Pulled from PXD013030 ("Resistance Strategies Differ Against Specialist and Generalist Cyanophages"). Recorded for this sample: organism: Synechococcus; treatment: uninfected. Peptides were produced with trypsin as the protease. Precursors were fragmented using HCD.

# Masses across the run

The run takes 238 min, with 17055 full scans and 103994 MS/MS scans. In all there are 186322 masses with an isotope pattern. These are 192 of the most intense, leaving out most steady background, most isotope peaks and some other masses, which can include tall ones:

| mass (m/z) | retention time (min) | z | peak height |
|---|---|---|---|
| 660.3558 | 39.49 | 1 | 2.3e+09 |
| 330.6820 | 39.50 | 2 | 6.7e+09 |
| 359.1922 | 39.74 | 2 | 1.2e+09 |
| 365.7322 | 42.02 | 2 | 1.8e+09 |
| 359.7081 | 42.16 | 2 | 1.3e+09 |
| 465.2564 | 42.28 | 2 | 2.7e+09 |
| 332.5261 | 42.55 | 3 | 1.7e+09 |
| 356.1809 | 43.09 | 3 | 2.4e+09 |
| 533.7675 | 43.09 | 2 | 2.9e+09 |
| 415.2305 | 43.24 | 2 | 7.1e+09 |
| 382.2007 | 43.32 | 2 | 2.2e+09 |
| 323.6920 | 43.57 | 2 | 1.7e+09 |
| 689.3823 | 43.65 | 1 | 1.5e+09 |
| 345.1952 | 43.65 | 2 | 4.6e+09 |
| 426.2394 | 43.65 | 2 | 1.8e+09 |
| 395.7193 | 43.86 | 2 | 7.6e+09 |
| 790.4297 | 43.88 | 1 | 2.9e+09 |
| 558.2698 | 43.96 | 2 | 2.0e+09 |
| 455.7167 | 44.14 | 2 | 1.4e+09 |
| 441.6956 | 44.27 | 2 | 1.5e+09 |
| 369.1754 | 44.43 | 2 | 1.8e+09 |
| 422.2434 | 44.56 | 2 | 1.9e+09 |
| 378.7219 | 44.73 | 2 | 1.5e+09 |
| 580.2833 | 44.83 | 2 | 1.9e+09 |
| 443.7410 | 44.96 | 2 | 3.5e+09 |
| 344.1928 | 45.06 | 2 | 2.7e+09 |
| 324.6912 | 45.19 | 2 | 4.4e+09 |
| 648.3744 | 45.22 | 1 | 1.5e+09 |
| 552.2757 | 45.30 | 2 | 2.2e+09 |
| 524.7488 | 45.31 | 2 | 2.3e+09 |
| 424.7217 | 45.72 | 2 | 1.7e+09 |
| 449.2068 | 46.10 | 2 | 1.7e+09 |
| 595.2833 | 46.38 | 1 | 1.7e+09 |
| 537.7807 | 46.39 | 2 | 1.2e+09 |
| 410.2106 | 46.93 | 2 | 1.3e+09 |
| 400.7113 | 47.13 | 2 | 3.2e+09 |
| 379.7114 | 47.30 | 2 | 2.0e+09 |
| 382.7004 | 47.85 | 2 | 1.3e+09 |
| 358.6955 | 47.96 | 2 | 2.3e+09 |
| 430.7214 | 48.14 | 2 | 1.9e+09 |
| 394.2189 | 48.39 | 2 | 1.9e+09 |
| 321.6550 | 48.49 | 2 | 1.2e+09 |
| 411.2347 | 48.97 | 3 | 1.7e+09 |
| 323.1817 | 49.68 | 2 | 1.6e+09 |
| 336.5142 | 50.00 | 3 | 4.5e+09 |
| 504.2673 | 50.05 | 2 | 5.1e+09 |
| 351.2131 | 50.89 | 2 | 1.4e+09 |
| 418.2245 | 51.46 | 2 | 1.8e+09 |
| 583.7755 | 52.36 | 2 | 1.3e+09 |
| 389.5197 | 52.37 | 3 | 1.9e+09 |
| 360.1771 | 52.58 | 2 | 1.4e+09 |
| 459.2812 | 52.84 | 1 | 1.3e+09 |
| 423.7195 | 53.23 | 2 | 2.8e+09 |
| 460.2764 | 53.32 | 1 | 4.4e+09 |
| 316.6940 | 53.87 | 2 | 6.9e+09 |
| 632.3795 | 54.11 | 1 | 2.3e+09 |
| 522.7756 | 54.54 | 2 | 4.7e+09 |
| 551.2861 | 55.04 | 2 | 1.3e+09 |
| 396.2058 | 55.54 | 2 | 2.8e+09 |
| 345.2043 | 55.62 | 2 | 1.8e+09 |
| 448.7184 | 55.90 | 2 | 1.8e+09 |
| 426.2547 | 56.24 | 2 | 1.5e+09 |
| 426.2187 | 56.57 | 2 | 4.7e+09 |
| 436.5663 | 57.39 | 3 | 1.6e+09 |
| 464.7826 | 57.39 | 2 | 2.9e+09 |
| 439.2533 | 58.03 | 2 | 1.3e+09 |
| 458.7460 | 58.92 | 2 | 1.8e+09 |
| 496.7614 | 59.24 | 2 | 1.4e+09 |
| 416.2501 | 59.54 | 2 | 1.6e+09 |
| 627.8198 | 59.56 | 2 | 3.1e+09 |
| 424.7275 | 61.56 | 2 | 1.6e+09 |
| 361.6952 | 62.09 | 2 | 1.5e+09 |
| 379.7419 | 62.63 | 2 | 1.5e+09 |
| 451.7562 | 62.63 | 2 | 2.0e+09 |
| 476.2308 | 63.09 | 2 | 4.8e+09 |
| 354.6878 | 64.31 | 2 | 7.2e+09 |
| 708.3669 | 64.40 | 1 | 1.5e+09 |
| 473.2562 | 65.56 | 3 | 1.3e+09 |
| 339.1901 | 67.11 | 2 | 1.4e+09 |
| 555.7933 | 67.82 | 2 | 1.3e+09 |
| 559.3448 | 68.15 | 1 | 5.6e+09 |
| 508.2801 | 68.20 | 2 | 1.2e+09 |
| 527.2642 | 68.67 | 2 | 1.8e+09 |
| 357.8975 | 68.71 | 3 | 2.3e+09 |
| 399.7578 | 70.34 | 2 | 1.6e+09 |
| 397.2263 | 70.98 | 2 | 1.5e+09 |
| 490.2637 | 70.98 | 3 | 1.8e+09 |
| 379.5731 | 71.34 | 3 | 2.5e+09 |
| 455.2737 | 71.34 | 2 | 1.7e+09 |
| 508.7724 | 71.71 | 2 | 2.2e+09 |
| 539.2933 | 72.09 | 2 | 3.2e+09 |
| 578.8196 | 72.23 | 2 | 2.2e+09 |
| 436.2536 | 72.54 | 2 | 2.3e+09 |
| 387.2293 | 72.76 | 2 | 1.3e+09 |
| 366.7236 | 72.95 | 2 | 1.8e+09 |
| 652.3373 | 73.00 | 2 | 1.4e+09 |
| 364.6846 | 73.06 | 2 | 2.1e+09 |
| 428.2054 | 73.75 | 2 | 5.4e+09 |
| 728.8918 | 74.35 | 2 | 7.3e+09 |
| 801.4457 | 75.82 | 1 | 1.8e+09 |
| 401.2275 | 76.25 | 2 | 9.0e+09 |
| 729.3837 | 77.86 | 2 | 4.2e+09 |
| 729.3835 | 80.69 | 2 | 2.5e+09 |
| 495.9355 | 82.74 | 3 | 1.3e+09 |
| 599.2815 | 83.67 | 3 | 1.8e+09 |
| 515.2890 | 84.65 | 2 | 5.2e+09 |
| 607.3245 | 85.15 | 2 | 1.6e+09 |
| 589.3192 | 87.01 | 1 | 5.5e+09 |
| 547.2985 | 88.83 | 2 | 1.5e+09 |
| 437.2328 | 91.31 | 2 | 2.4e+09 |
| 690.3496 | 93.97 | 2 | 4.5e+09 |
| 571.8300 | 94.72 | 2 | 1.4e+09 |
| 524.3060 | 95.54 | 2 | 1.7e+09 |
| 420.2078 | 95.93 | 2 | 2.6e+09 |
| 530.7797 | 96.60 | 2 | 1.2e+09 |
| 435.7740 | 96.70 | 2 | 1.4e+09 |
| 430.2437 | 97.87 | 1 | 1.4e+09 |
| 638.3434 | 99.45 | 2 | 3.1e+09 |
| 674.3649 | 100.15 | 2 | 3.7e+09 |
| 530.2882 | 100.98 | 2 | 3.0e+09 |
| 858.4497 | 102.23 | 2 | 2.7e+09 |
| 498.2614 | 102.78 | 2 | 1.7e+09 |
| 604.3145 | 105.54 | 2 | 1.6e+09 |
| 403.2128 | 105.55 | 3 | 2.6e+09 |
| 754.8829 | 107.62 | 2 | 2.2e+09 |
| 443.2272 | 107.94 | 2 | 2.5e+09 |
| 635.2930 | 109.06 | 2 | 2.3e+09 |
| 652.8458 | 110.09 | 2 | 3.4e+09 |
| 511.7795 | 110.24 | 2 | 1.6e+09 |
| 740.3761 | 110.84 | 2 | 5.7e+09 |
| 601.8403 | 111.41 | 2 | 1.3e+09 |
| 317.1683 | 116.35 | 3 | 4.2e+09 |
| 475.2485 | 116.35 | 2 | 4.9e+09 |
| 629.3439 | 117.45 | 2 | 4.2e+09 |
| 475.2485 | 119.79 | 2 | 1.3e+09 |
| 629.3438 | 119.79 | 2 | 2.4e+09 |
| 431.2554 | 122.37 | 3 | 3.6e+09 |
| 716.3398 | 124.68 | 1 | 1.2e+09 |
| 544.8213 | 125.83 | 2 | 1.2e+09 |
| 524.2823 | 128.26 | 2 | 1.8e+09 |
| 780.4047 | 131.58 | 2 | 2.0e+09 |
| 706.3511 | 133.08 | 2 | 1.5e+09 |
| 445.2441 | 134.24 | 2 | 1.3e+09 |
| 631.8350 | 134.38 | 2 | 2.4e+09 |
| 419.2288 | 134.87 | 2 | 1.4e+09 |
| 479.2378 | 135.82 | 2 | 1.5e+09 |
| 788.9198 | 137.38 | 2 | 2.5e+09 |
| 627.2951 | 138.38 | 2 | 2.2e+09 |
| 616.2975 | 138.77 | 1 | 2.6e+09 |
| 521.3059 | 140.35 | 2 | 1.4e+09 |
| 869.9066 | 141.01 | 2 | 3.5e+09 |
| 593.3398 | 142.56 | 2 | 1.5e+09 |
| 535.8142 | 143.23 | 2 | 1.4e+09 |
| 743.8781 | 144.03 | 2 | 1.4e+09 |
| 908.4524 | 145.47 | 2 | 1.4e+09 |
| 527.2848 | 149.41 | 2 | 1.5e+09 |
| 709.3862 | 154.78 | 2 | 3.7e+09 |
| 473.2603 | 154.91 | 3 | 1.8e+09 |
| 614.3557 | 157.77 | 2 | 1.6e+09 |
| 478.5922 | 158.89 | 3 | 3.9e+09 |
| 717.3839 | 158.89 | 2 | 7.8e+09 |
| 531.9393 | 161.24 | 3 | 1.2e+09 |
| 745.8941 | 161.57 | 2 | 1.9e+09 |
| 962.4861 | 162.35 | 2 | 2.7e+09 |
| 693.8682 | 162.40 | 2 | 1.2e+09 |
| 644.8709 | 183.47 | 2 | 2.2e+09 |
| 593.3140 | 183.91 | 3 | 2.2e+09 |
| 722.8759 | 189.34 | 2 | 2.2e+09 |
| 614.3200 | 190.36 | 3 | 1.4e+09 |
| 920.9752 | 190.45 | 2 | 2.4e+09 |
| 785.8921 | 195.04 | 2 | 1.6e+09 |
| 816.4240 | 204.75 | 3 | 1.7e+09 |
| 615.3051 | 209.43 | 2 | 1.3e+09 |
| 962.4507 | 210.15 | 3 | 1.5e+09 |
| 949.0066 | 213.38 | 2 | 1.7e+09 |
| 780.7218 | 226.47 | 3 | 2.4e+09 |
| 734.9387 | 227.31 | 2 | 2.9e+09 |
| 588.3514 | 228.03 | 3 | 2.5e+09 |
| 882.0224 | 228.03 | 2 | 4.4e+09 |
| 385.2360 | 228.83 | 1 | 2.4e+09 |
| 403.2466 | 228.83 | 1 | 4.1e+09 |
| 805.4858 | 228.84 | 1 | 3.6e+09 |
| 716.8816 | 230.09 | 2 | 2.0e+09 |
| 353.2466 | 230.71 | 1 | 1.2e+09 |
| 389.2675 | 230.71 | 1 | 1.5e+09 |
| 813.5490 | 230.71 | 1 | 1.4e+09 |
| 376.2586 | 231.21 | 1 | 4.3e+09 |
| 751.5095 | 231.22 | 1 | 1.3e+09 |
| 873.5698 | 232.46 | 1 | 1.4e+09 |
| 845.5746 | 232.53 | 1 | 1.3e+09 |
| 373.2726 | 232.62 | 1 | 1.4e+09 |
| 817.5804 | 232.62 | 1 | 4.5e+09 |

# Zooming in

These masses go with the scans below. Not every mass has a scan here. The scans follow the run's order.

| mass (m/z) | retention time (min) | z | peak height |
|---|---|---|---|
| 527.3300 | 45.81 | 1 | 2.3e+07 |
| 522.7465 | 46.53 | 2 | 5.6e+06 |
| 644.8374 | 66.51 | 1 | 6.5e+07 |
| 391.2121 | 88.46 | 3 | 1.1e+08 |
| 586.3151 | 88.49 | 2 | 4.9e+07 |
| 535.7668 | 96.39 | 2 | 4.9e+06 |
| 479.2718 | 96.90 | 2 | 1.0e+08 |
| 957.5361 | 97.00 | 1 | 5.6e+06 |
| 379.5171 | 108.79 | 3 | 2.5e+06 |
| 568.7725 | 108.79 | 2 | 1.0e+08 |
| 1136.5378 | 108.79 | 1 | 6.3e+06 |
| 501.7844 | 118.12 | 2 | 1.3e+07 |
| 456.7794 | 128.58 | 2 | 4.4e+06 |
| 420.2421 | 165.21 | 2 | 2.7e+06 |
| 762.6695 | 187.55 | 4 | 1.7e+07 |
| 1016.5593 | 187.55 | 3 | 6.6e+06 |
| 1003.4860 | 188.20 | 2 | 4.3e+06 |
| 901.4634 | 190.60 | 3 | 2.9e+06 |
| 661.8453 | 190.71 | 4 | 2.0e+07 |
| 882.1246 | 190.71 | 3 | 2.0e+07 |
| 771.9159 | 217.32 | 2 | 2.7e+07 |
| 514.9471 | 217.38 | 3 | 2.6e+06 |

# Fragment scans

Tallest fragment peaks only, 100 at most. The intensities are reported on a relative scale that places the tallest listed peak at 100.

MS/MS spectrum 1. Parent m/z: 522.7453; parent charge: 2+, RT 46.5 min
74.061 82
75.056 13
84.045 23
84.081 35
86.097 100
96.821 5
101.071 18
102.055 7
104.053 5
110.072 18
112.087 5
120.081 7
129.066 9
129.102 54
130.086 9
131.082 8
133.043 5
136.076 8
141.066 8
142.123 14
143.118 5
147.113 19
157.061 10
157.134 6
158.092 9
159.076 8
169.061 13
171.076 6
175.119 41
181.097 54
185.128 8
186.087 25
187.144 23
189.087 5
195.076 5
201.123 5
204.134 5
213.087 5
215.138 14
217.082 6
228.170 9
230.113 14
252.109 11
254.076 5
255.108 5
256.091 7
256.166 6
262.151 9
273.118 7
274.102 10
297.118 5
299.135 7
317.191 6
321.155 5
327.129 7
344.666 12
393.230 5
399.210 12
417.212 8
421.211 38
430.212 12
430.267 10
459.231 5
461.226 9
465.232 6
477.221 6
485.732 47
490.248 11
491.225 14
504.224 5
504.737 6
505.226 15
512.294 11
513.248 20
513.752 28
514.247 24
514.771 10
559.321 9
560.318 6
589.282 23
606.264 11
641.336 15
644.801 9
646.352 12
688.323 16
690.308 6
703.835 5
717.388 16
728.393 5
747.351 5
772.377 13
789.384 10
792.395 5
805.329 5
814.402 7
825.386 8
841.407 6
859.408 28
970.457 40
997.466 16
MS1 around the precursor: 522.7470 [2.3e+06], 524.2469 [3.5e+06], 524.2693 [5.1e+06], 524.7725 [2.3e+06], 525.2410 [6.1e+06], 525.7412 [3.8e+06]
Ion assignments: {"y(1) +R": 175.119, "y(2) +S": 262.151, "y(3) +H": 399.210, "y(4) +I": 512.294, "y(5) +E": 641.336, "y(6) +M": 772.377, "y(7) +S": 859.408, "y(7) 2+": 430.212, "b(2) +GQ": 186.087, "b(3) +S": 273.118, "b(2)-NH3": 169.061, "b(3)-H2O": 255.108, "b(3)-NH3": 256.091, "a(2)": 158.092, "E-H2O immonium": 84.045, "L/I immonium": 86.097, "Q immonium": 101.071, "E immonium": 102.055, "M immonium": 104.053, "H immonium": 110.072, "R-NH3 immonium": 112.087}
Match: GQSMEIHSR, strong

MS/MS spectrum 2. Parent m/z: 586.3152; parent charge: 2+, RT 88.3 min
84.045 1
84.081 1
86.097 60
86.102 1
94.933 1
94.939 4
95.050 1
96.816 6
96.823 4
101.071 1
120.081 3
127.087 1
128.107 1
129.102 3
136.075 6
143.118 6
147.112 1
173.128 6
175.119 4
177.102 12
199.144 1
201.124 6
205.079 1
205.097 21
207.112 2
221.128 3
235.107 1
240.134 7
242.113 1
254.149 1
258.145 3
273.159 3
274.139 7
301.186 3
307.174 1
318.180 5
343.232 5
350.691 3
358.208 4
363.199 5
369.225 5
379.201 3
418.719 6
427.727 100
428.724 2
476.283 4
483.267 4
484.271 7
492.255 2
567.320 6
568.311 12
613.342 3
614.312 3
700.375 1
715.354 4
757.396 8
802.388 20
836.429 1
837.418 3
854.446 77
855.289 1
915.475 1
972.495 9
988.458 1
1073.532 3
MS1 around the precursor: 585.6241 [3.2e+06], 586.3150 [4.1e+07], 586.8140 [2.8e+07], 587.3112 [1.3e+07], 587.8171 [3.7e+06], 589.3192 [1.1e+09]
Ion assignments: {"y(1) +R": 175.119, "y(3) +ST": 363.199, "y(4) +I": 476.283, "y(5) +H": 613.342, "y(5) 2+": 307.174, "y(6) +S": 700.375, "y(6) 2+": 350.691, "y(7) +G": 757.396, "y(7) 2+": 379.201, "y(8) +P": 854.446, "y(8) 2+": 427.727, "y(9) 2+ +I": 484.271, "b(2) +GF": 205.097, "b(3) +I": 318.180, "y(8)-NH3": 837.418, "y(8)-H2O 2+": 418.719, "a(2)": 177.102, "int. IS-CO": 173.128, "int. IS": 201.124, "int. PGS": 242.113, "int. PGSHI": 492.255, "L/I immonium": 86.097, "F immonium": 120.081}
Match: GFIPGSHISTR, very strong

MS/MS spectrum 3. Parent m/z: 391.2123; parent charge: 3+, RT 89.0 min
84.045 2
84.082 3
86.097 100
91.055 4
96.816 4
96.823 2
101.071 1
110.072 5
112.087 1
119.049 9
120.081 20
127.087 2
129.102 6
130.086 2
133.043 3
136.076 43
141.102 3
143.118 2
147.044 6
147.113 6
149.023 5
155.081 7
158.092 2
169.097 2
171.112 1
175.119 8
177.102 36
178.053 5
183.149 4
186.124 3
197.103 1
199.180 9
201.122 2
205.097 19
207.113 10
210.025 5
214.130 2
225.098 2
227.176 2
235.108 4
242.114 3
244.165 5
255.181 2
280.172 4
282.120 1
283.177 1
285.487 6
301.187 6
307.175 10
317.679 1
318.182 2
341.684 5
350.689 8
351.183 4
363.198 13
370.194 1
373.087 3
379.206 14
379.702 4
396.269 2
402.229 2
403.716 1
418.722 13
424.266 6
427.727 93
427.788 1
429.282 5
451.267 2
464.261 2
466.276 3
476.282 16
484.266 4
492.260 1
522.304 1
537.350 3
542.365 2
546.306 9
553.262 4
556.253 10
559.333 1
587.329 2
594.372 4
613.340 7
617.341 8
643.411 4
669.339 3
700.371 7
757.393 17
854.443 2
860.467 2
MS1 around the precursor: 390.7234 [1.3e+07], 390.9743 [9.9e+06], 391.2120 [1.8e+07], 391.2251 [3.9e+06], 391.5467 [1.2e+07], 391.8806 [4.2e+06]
The same neutral mass as scan 2, in a different charge state. The peaks in common include scan 2's y(5) 2+, y(6), y(6) 2+, y(7), y(7) 2+, y(8), y(8) 2+ and y(9) 2+.
Ion assignments: {"y(1) +R": 175.119, "y(3) +ST": 363.198, "y(4) +I": 476.282, "y(5) +H": 613.340, "y(5) 2+": 307.175, "y(6) +S": 700.371, "y(6) 2+": 350.689, "y(7) +G": 757.393, "y(7) 2+": 379.206, "y(8) +P": 854.443, "y(8) 2+": 427.727, "y(8) 3+": 285.487, "y(9) 2+ +I": 484.266, "b(2) +GF": 205.097, "b(3) +I": 318.182, "y(1)-NH3": 158.092, "y(6)-H2O 2+": 341.684, "y(7)-H2O 2+": 370.194, "y(8)-H2O 2+": 418.722, "a(2)": 177.102, "int. PG-CO": 127.087, "int. PG": 155.081, "int. SH-CO": 197.103, "int. IS": 201.122, "int. SH": 225.098, "int. PGS": 242.114, "int. GSH": 282.120, "int. PGSHI": 492.260, "L/I immonium": 86.097, "H immonium": 110.072, "R-NH3 immonium": 112.087, "F immonium": 120.081}
Match: GFIPGSHISTR, very strong

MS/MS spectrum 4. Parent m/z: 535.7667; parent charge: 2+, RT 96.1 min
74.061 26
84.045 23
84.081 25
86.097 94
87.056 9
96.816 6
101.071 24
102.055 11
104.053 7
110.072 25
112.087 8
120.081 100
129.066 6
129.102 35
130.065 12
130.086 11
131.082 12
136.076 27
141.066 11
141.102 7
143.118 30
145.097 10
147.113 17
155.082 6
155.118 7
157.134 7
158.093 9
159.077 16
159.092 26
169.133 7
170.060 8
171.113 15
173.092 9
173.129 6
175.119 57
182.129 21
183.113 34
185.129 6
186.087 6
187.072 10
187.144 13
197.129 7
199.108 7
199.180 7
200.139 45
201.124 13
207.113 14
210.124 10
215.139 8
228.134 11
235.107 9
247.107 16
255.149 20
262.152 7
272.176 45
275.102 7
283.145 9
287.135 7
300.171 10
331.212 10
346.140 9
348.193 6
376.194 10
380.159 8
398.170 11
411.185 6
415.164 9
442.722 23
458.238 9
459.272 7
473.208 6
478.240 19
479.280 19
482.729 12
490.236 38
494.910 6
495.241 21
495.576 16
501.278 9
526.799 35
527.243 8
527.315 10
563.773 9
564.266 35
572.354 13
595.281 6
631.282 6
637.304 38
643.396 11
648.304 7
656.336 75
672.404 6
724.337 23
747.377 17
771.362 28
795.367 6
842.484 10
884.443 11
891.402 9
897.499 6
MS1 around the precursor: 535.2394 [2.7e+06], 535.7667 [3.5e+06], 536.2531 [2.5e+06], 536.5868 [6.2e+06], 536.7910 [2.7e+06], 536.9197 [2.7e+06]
Ion assignments: {"y(1) +R": 175.119, "y(4) +PGE": 458.238, "y(6) +PT": 656.336, "y(7) +D": 771.362, "y(8) +L": 884.443, "y(8) 2+": 442.722, "b(2) +WL": 300.171, "y(1)-NH3": 158.093, "y(2)-NH3": 287.135, "b(5)-H2O": 595.281, "a(2)": 272.176, "parent-NH3 2+": 527.243, "int. DPTP": 411.185, "T immonium": 74.061, "E-H2O immonium": 84.045, "L/I immonium": 86.097, "E immonium": 102.055, "R-NH3 immonium": 112.087, "W immonium": 159.092}
Match: WLDPTPGER, very strong

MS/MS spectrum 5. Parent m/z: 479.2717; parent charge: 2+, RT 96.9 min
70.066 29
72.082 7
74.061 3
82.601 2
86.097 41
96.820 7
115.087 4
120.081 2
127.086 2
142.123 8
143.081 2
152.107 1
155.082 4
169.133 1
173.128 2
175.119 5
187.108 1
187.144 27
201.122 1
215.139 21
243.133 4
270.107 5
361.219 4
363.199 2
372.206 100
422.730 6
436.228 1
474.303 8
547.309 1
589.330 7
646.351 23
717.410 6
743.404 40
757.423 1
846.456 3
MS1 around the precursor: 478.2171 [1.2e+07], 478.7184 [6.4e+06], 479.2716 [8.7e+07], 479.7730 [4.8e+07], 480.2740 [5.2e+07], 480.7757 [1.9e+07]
Ion assignments: {"y(1) +R": 175.119, "y(3) +SV": 361.219, "y(4) +L": 474.303, "y(5) +D": 589.330, "y(6) +G": 646.351, "y(7) +P": 743.404, "y(7) 2+": 372.206, "y(8) 2+ +T": 422.730, "b(2) +IT": 215.139, "y(7)-H2O 2+": 363.199, "a(2)": 187.144, "int. PG-CO": 127.086, "int. PG": 155.082, "int. LS-CO": 173.128, "int. SV": 187.108, "int. LS": 201.122, "int. PGD": 270.107, "P immonium": 70.066, "V immonium": 72.082, "T immonium": 74.061, "L/I immonium": 86.097}
Match: ITPGDLSVR, very strong

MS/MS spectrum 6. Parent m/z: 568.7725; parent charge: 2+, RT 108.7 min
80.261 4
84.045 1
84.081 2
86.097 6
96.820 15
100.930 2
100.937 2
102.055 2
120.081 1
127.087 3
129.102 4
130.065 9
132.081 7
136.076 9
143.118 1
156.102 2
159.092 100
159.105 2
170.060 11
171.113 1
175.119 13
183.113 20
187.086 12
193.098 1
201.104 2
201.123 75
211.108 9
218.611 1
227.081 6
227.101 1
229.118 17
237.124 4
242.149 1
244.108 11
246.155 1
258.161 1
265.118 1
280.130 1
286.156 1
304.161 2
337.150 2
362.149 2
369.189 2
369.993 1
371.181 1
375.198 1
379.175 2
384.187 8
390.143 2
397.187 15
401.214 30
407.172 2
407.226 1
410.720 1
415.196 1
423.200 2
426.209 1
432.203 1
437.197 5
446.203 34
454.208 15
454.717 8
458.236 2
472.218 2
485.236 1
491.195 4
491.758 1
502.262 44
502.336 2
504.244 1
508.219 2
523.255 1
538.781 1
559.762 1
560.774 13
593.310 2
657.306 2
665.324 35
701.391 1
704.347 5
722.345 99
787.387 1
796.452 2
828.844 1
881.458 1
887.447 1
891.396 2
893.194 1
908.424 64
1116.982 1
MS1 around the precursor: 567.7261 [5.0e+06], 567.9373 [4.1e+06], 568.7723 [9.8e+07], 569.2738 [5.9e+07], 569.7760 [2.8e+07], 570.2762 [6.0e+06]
Ion assignments: {"y(1) +R": 175.119, "y(2) +E": 304.161, "y(3) +P": 401.214, "y(4) +T": 502.262, "y(5) +Y": 665.324, "y(6) +G": 722.345, "y(7) +W": 908.424, "y(7) 2+": 454.717, "y(8) 2+ +V": 504.244, "b(2) +EV": 229.118, "b(3) +W": 415.196, "b(4) +G": 472.218, "y(3)-NH3": 384.187, "y(4)-NH3": 485.236, "y(7)-NH3": 891.396, "y(7)-NH3 2+": 446.203, "b(2)-H2O": 211.108, "b(3)-H2O": 397.187, "b(4)-H2O": 454.208, "a(1)": 102.055, "a(2)": 201.123, "parent-H2O 2+": 559.762, "int. PE": 227.101, "int. YT-CO": 237.124, "int. WG": 244.108, "int. VW-CO": 258.161, "int. YT": 265.118, "int. VW": 286.156, "int. WGY": 407.172, "int. WGYT": 508.219, "E-H2O immonium": 84.045, "Y immonium": 136.076, "W immonium": 159.092}
Match: EVWGYTPER, very strong

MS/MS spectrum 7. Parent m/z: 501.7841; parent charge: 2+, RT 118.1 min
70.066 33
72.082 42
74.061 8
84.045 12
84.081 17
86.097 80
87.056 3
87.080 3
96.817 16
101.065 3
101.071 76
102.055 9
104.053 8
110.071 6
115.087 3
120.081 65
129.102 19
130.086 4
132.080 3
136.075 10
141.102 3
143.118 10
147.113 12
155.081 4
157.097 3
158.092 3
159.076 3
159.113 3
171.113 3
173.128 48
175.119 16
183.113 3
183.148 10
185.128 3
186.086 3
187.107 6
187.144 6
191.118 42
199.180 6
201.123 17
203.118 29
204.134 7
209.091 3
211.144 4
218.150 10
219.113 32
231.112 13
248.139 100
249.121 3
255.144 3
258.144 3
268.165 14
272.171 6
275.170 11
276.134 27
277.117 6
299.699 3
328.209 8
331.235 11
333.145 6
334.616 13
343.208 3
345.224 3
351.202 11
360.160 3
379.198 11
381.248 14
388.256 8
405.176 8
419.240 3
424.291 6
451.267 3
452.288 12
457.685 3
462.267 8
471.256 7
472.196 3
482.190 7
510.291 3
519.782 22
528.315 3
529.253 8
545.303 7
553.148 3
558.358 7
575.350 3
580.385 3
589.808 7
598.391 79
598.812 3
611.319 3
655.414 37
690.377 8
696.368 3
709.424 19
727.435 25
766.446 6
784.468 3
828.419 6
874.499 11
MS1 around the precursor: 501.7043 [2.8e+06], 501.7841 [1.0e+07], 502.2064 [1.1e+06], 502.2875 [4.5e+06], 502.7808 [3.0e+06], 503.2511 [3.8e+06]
Ion assignments: {"y(1) +K": 147.113, "y(2) +A": 218.150, "y(3) +L": 331.235, "y(6) +PGL": 598.391, "y(6) 2+": 299.699, "y(7) +E": 727.435, "y(8) +F": 874.499, "b(2) +[Carbamidomethyl]-AF": 276.134, "b(3) +E": 405.176, "y(1)-H2O": 129.102, "y(1)-NH3": 130.086, "y(2)-NH3": 201.123, "y(7)-H2O": 709.424, "a(1)": 101.071, "a(2)": 248.139, "int. GL-CO": 143.118, "int. PG": 155.081, "int. GL": 171.113, "int. LA": 185.128, "int. FE-CO": 249.121, "int. PGL": 268.165, "int. FE": 277.117, "int. PGLL": 381.248, "int. PGLLA": 452.288, "P immonium": 70.066, "E-H2O immonium": 84.045, "K-NH3 immonium": 84.081, "L/I immonium": 86.097, "E immonium": 102.055, "F immonium": 120.081}
Match: [Carbamidomethyl]-AFEPGLLAK, strong

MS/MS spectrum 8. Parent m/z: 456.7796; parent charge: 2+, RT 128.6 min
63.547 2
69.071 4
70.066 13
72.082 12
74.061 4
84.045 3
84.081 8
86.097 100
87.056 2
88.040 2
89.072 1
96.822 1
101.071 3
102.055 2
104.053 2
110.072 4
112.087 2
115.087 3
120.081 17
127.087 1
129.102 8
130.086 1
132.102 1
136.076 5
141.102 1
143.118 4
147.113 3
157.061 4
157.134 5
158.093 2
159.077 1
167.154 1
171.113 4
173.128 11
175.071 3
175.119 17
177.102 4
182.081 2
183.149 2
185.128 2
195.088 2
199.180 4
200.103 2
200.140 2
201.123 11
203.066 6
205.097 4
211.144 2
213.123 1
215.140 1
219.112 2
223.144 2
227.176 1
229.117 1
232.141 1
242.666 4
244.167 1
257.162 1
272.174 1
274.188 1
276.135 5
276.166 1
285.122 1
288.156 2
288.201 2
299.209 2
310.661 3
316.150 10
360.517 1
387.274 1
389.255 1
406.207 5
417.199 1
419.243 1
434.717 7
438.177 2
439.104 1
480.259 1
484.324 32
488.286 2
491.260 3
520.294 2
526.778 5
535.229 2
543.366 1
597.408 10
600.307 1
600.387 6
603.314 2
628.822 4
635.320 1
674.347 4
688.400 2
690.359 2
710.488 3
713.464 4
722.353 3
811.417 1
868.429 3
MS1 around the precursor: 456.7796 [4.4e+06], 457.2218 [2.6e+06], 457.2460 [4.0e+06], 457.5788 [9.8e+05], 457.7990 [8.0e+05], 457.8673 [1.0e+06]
Ion assignments: {"y(1) +R": 175.119, "y(2) +V": 274.188, "y(3) +I": 387.274, "y(4) +P": 484.324, "y(4) 2+": 242.666, "y(5) +L": 597.408, "y(5) 2+": 299.209, "y(6) +I": 710.488, "b(2) +SD": 203.066, "b(3) +I": 316.150, "y(1)-NH3": 158.093, "y(2)-NH3": 257.162, "a(2)": 175.071, "a(3)": 288.156, "int. LP-CO": 183.149, "int. IL-CO": 199.180, "int. DI-CO": 201.123, "int. LP": 211.144, "int. IL": 227.176, "int. DI": 229.117, "P immonium": 70.066, "V immonium": 72.082, "L/I immonium": 86.097, "D immonium": 88.040, "R-NH3 immonium": 112.087}
Match: SDILPIVR, very strong

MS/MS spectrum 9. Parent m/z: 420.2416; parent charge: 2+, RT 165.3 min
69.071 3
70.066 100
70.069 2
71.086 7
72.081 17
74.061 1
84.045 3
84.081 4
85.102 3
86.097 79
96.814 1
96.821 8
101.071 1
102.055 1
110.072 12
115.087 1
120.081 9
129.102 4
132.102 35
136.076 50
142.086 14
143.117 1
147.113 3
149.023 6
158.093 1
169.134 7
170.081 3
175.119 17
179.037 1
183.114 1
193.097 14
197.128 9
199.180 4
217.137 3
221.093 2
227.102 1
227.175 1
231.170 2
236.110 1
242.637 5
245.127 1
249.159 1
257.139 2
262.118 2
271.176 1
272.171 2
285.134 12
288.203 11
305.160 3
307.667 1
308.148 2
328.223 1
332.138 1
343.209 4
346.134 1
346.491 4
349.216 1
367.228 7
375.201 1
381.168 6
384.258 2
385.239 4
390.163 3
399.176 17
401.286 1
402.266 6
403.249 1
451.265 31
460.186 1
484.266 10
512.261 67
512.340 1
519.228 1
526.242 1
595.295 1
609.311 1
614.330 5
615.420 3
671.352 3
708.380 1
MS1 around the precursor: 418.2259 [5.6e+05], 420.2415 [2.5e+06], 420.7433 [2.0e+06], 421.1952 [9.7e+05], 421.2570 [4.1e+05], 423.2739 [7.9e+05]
Ion assignments: {"y(1) +I": 132.102, "y(2) +V": 231.170, "y(3) +P": 328.223, "b(2) +HF": 285.134, "b(3) +N": 399.176, "b(4) +I": 512.261, "b(5) +P": 609.311, "b(5) 2+": 305.160, "b(6) +V": 708.380, "b(3)-H2O": 381.168, "a(2)": 257.139, "a(4)": 484.266, "int. PV-CO": 169.134, "int. PV": 197.128, "int. FN": 262.118, "int. FNI": 375.201, "P immonium": 70.066, "V immonium": 72.081, "L/I immonium": 86.097, "H immonium": 110.072, "F immonium": 120.081}
Match: HFNIPVI, strong

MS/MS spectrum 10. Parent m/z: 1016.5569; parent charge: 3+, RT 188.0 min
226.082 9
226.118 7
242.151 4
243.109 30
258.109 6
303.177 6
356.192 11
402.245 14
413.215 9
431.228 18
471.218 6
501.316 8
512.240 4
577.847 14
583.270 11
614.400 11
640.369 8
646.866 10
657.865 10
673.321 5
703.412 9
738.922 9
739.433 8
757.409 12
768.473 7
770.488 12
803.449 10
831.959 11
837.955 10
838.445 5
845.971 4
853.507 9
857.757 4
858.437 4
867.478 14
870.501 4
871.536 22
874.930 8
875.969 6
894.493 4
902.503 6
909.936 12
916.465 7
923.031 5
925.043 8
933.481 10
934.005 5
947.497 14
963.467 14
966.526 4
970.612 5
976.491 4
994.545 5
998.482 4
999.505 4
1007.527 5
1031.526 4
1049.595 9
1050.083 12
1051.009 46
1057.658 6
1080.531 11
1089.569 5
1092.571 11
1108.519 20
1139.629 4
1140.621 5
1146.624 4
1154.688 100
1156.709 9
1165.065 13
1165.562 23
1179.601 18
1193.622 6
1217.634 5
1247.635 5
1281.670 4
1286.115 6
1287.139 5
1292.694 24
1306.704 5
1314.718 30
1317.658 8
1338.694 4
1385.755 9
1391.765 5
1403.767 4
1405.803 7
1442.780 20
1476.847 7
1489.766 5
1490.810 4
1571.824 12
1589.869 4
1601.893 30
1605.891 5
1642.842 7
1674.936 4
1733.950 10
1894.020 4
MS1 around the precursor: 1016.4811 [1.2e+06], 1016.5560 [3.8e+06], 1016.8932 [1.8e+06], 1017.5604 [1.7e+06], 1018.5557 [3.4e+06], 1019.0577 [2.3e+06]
Ion assignments: {"y(2) +QR": 303.177, "y(3) +V": 402.245, "y(4) +V": 501.316, "y(5) +L": 614.400, "y(7) +GV": 770.488, "y(8) +T": 871.536, "y(9) +V": 970.612, "y(11) +PS": 1154.688, "y(11) 2+": 577.847, "y(12) +C[Carbamidomethyl]": 1314.718, "y(12) 2+": 657.865, "y(13) +A": 1385.755, "y(14) +G": 1442.780, "y(15) +E": 1571.824, "y(16) +A": 1642.842, "y(23) 2+": 1140.621, "b(6)": 640.369, "b(7) +K": 768.473, "b(13) 2+": 646.866, "b(14) +L": 1405.803, "b(14) 2+": 703.412, "b(15) +A": 1476.847, "b(15) 2+": 738.922, "b(16) +E": 1605.891, "b(16) 2+": 803.449, "b(17) 2+ +G": 831.959, "b(18) +A": 1733.950, "b(18) 2+": 867.478, "b(19) 2+ +C[Carbamidomethyl]": 947.497, "b(25) 2+": 1217.634, "b(2)-H2O": 226.118, "int. DAA": 258.109}
Match: DKPVSLKPAVDAALAEGAC[Carbamidomethyl]PSVTGVLVVQR, very strong

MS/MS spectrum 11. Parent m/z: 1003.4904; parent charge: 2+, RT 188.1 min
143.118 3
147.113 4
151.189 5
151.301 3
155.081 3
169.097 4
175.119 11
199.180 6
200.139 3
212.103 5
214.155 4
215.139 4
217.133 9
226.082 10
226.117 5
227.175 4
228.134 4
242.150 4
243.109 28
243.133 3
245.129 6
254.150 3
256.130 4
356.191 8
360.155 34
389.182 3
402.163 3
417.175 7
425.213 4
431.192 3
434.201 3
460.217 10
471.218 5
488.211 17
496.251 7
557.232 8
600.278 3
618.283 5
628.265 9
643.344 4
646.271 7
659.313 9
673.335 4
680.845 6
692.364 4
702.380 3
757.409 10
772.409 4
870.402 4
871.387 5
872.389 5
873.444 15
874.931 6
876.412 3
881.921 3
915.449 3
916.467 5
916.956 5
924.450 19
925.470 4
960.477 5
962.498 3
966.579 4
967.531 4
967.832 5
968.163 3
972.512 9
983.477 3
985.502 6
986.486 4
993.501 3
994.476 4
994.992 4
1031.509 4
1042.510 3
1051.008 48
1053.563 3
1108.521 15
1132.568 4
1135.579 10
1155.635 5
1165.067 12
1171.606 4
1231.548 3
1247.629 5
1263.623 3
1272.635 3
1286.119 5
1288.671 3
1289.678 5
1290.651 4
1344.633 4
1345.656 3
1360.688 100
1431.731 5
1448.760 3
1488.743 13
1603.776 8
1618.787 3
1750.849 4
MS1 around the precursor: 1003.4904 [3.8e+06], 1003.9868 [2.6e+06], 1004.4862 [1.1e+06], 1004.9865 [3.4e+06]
Ion assignments: {"y(1) +R": 175.119, "y(3) +SY": 425.213, "y(4) +A": 496.251, "y(5) +Y": 659.313, "y(7) +TL": 873.444, "y(8) +V": 972.512, "y(9) +Y": 1135.579, "y(10) +Q": 1263.623, "y(11) +P": 1360.688, "y(11) 2+": 680.845, "y(12) +A": 1431.731, "y(13) +G": 1488.743, "y(14) +D": 1603.776, "y(15) +F": 1750.849, "y(16) 2+ +P": 924.450, "b(3) +SAP": 256.130, "b(9)": 871.387, "y(16)-H2O 2+": 915.449, "b(6)-H2O": 557.232, "b(7)-H2O": 628.265, "a(3)": 228.134, "parent-H2O 2+": 994.476, "int. GAP": 226.117, "int. PFD": 360.155, "int. PQY": 389.182, "int. PFDG": 417.175, "int. APFD": 431.192, "int. APQY": 460.217, "int. PFDGA": 488.211, "int. PQYVTL": 702.380, "b(9) 13C": 872.389}
Match: SAPFDGAPQYVTLYASYR, very strong

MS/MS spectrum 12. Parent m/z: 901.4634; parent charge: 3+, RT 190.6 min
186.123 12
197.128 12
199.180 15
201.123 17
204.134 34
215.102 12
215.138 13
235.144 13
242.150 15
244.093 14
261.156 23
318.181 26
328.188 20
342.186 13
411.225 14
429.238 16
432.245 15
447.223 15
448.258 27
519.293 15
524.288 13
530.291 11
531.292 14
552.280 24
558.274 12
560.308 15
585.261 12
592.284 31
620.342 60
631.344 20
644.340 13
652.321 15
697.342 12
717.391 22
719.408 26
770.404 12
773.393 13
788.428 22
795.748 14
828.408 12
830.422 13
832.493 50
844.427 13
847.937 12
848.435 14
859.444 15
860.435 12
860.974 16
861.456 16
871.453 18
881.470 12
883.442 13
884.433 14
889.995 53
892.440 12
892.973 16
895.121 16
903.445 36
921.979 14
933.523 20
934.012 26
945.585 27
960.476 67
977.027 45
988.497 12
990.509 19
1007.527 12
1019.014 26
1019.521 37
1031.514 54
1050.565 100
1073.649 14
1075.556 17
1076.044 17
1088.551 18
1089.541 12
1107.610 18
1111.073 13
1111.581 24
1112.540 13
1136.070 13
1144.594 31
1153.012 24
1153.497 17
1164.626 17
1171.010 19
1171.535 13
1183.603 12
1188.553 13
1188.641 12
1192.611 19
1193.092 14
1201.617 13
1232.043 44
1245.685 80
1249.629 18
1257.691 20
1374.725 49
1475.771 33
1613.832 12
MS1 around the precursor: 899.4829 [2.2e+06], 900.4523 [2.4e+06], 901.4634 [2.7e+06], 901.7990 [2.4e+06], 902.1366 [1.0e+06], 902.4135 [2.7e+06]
Ion assignments: {"y(2) +GK": 204.134, "y(4) +LD": 432.245, "y(7) +QID": 788.428, "y(8) +D": 903.445, "y(9) +K[Carboxymethyl]": 1089.541, "y(18) 2+": 1019.521, "y(19) 2+ +I": 1076.044, "y(20) 2+ +A": 1111.581, "y(21) 2+ +Y": 1193.092, "b(3) +GLF": 318.181, "b(5) +YA": 552.280, "b(8) +IGH": 859.444, "b(9) +T": 960.476, "b(15)": 1613.832, "b(20) 2+": 1136.070, "b(21) 2+ +L": 1192.611, "y(2)-H2O": 186.123, "y(7)-H2O": 770.404, "b(21)-H2O 2+": 1183.603, "a(5)": 524.288}
Match: GLFYAIGHTPNTDLLK[Carboxymethyl]DQIDLDGK, moderate

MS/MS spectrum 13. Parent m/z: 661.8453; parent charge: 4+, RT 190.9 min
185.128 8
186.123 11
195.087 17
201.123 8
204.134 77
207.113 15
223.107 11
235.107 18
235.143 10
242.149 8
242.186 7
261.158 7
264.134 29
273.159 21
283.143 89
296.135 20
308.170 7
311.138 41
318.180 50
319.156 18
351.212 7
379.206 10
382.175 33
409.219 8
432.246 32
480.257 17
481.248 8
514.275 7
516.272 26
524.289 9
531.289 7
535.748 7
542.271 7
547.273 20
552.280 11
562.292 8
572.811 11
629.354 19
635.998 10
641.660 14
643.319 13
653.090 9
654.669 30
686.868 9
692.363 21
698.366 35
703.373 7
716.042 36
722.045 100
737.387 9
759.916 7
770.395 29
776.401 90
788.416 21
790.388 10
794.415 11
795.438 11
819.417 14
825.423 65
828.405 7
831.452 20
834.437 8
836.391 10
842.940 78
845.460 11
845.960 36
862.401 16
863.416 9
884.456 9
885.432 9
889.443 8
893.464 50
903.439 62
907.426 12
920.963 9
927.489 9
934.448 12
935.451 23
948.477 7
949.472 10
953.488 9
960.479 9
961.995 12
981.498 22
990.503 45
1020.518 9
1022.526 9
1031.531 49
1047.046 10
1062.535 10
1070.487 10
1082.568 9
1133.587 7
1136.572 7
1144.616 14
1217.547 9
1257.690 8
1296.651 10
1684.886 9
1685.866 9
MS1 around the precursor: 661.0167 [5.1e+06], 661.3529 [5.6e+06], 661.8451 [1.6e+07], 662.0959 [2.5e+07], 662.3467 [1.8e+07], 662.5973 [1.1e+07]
Ion assignments: {"y(2) +GK": 204.134, "y(3) +D": 319.156, "y(4) +L": 432.246, "y(5) +D": 547.273, "y(7) +QI": 788.416, "y(8) +D": 903.439, "y(9) +K": 1031.531, "y(9) 2+": 516.272, "y(10) +L": 1144.616, "y(10) 2+": 572.811, "y(11) +L": 1257.690, "y(11) 2+": 629.354, "y(12) 2+ +D": 686.868, "y(13) 2+ +T": 737.387, "y(14) 2+ +N": 794.415, "y(15) +P": 1684.886, "y(15) 2+": 842.940, "y(15) 3+": 562.292, "y(16) 2+ +T": 893.464, "y(17) 2+ +H": 961.995, "y(17) 3+": 641.660, "y(18) 2+ +G": 990.503, "y(19) 2+ +I": 1047.046, "y(19) 3+": 698.366, "y(20) 2+ +A": 1082.568, "y(20) 3+": 722.045, "y(21) 3+ +Y": 776.401, "y(22) 3+ +F": 825.423, "b(3) +GLF": 318.180, "b(4) +Y": 481.248, "b(5) +A": 552.280, "b(9)": 960.479, "y(2)-H2O": 186.123, "y(6)-NH3": 643.319, "y(7)-H2O": 770.395, "y(8)-H2O": 885.432, "y(15)-NH3 2+": 834.437, "y(16)-H2O 2+": 884.456, "y(17)-NH3 2+": 953.488, "y(18)-H2O 2+": 981.498, "a(5)": 524.289, "int. AI": 185.128, "int. GH": 195.087, "int. YA-CO": 207.113, "int. YA": 235.107, "int. QI": 242.149, "int. LK": 242.186, "int. LF": 261.158, "int. FY-CO": 283.143, "int. GHT": 296.135, "int. IGH": 308.170, "int. FY": 311.138, "int. AIGH": 379.206, "int. FYA": 382.175, "int. IGHT": 409.219}
Match: GLFYAIGHTPNTDLLKDQIDLDGK, very strong

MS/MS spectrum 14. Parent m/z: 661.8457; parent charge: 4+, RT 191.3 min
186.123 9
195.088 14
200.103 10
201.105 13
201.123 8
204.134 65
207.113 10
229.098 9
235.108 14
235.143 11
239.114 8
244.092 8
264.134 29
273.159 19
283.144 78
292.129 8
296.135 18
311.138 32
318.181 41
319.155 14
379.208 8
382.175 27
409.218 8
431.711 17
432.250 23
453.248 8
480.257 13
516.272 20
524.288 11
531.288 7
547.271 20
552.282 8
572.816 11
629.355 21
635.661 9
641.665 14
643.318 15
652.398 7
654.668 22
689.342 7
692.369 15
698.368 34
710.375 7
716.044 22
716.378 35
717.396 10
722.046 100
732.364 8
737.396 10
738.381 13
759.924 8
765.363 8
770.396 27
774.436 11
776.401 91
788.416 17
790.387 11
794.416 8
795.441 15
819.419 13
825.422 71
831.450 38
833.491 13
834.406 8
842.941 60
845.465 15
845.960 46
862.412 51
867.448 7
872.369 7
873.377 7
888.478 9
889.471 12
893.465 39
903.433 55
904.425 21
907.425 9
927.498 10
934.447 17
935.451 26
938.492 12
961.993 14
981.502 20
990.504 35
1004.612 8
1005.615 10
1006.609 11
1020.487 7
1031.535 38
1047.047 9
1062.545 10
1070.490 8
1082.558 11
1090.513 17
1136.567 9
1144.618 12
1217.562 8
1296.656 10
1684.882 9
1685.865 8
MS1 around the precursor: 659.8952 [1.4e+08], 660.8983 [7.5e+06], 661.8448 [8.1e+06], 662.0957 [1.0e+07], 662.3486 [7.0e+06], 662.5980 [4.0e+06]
The same precursor as scan 13 and at about the same time. Recurring here: that scan's y(17) 3+, y(18) 2+, y(19) 2+, y(19) 3+, y(20) 2+, y(20) 3+, y(21) 3+ and y(22) 3+.
Ion assignments: {"y(2) +GK": 204.134, "y(4) +LD": 432.250, "y(5) +D": 547.271, "y(7) +QI": 788.416, "y(8) +D": 903.433, "y(9) +K": 1031.535, "y(9) 2+": 516.272, "y(10) +L": 1144.618, "y(10) 2+": 572.816, "y(11) 2+ +L": 629.355, "y(13) 2+ +TD": 737.396, "y(14) 2+ +N": 794.416, "y(15) +P": 1684.882, "y(15) 2+": 842.941, "y(16) 2+ +T": 893.465, "y(17) 2+ +H": 961.993, "y(17) 3+": 641.665, "y(18) 2+ +G": 990.504, "y(19) 2+ +I": 1047.047, "y(19) 3+": 698.368, "y(20) 2+ +A": 1082.558, "y(20) 3+": 722.046, "y(21) 3+ +Y": 776.401, "y(22) 3+ +F": 825.422, "b(3) +GLF": 318.181, "b(5) +YA": 552.282, "b(20) 3+": 738.381, "y(2)-H2O": 186.123, "y(7)-H2O": 770.396, "y(18)-H2O 2+": 981.502, "a(5)": 524.288, "int. GH": 195.088, "int. YA-CO": 207.113, "int. YA": 235.108, "int. HT": 239.114, "int. DQ": 244.092, "int. FY-CO": 283.144, "int. GHT": 296.135, "int. FY": 311.138, "int. AIGH": 379.208, "int. FYA": 382.175, "int. IGHT": 409.218}
Match: GLFYAIGHTPNTDLLKDQIDLDGK, very strong

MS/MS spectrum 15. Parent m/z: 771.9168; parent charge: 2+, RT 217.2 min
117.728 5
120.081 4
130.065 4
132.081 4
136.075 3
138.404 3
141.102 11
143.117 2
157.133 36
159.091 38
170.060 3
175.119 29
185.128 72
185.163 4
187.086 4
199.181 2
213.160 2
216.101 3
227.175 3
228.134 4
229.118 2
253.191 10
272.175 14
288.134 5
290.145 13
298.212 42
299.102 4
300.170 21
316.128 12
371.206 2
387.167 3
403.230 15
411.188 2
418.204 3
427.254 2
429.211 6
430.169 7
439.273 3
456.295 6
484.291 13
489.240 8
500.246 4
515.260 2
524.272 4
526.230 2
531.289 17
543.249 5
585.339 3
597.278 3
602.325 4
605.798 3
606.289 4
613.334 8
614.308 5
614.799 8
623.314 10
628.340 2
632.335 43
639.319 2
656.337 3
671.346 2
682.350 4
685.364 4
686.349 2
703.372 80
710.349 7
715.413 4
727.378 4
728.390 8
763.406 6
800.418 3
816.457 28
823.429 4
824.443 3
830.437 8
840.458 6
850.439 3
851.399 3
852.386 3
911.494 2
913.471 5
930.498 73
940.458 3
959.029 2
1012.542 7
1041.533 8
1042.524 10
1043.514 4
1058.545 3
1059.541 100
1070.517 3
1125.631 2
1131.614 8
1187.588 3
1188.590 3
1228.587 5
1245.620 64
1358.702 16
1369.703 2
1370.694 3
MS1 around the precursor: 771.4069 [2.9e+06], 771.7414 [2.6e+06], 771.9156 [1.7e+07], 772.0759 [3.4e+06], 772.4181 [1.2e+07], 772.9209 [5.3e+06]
Ion assignments: {"y(1) +R": 175.119, "y(2) +D": 290.145, "y(3) +L": 403.230, "y(4) +Q": 531.289, "y(5) +T": 632.335, "y(6) +A": 703.372, "y(7) +L": 816.457, "y(8) +N": 930.498, "y(9) +E": 1059.541, "y(10) +W": 1245.620, "y(10) 2+": 623.314, "y(11) +L": 1358.702, "b(2) +AL": 185.128, "b(3) +L": 298.212, "b(4) +W": 484.291, "b(5) +E": 613.334, "b(6) +N": 727.378, "b(7) +L": 840.458, "b(8) +A": 911.494, "b(9) +T": 1012.542, "y(6)-H2O": 685.364, "y(6)-NH3": 686.349, "y(8)-NH3": 913.471, "y(9)-H2O": 1041.533, "y(9)-NH3": 1042.524, "y(10)-NH3": 1228.587, "y(10)-H2O 2+": 614.308, "y(10)-NH3 2+": 614.799, "y(11)-NH3 2+": 671.346, "b(6)-NH3": 710.349, "b(7)-NH3": 823.429, "a(2)": 157.133, "a(4)": 456.295, "a(5)": 585.339, "parent-NH3 2+": 763.406, "int. LL-CO": 199.181, "int. LL": 227.175, "int. NL": 228.134, "int. LD": 229.118, "int. LW-CO": 272.175, "int. WE-CO": 288.134, "int. LW": 300.170, "int. WE": 316.128, "int. LWE": 429.211, "int. WEN": 430.169, "W immonium": 159.091}
Match: ALLWENLATQLDR, very strong

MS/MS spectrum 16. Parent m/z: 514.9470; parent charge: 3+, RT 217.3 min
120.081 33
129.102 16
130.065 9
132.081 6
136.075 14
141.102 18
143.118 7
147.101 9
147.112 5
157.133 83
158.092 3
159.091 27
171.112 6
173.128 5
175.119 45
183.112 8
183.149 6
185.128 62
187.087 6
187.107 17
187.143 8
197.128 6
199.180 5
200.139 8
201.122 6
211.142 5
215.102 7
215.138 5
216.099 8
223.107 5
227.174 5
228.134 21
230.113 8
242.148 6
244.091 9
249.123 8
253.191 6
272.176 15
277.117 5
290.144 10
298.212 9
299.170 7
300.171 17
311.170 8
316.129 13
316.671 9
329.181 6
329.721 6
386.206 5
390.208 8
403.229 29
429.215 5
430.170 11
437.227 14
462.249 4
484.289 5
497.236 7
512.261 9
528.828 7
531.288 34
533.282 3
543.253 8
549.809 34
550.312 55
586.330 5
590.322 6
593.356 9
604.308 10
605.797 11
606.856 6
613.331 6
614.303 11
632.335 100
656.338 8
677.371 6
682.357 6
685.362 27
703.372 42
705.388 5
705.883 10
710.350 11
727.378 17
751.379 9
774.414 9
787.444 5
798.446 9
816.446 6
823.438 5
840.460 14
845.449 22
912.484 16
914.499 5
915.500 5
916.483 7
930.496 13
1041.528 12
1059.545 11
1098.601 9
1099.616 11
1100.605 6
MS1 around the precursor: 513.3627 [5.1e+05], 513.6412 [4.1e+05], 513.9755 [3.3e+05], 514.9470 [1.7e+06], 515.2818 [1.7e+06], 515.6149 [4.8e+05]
The same neutral mass as scan 15, at another charge and at about the same time. Shared peaks include scan 15's y(1), y(2), y(3), y(4), y(5), y(6), y(8) and y(9).
Ion assignments: {"y(1) +R": 175.119, "y(2) +D": 290.144, "y(3) +L": 403.229, "y(4) +Q": 531.288, "y(5) +T": 632.335, "y(5) 2+": 316.671, "y(6) +A": 703.372, "y(8) +NL": 930.496, "y(9) +E": 1059.545, "b(2) +AL": 185.128, "b(3) +L": 298.212, "b(4) +W": 484.289, "b(5) +E": 613.331, "b(6) +N": 727.378, "b(7) +L": 840.460, "y(1)-NH3": 158.092, "y(3)-NH3": 386.206, "y(6)-H2O": 685.362, "y(7)-H2O": 798.446, "y(8)-H2O": 912.484, "y(9)-H2O": 1041.528, "y(10)-H2O 2+": 614.303, "b(6)-NH3": 710.350, "b(7)-NH3": 823.438, "a(2)": 157.133, "int. LL-CO": 199.180, "int. NL-CO": 200.139, "int. EN-CO": 216.099, "int. LL": 227.174, "int. NL": 228.134, "int. TQ": 230.113, "int. QL": 242.148, "int. EN": 244.091, "int. LW-CO": 272.176, "int. NLA": 299.170, "int. LW": 300.171, "int. WE": 316.129, "int. LWE": 429.215, "int. WEN": 430.170, "int. LWEN": 543.253, "W immonium": 159.091}
Match: ALLWENLATQLDR, very strong

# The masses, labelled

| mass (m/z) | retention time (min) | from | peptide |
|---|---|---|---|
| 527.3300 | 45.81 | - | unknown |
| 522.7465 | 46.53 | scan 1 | GQSMEIHSR |
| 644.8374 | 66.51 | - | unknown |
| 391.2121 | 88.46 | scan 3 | GFIPGSHISTR |
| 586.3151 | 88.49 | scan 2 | GFIPGSHISTR |
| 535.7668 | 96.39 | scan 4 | WLDPTPGER |
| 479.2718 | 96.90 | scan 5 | ITPGDLSVR |
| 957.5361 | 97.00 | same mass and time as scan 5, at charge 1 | ITPGDLSVR |
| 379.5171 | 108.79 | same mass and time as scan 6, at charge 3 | EVWGYTPER |
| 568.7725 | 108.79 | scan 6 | EVWGYTPER |
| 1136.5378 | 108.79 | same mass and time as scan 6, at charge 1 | EVWGYTPER |
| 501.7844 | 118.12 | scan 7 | [Carbamidomethyl]-AFEPGLLAK |
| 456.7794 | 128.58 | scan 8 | SDILPIVR |
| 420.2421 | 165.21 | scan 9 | HFNIPVI |
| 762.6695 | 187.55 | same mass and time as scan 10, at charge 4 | DKPVSLKPAVDAALAEGAC[Carbamidomethyl]PSVTGVLVVQR |
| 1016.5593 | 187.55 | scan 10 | DKPVSLKPAVDAALAEGAC[Carbamidomethyl]PSVTGVLVVQR |
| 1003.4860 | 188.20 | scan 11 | SAPFDGAPQYVTLYASYR |
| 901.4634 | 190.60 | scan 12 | GLFYAIGHTPNTDLLK[Carboxymethyl]DQIDLDGK (uncertain) |
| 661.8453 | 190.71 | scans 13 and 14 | GLFYAIGHTPNTDLLKDQIDLDGK |
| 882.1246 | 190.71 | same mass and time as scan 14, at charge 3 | GLFYAIGHTPNTDLLKDQIDLDGK |
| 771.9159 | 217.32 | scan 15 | ALLWENLATQLDR |
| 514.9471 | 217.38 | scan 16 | ALLWENLATQLDR |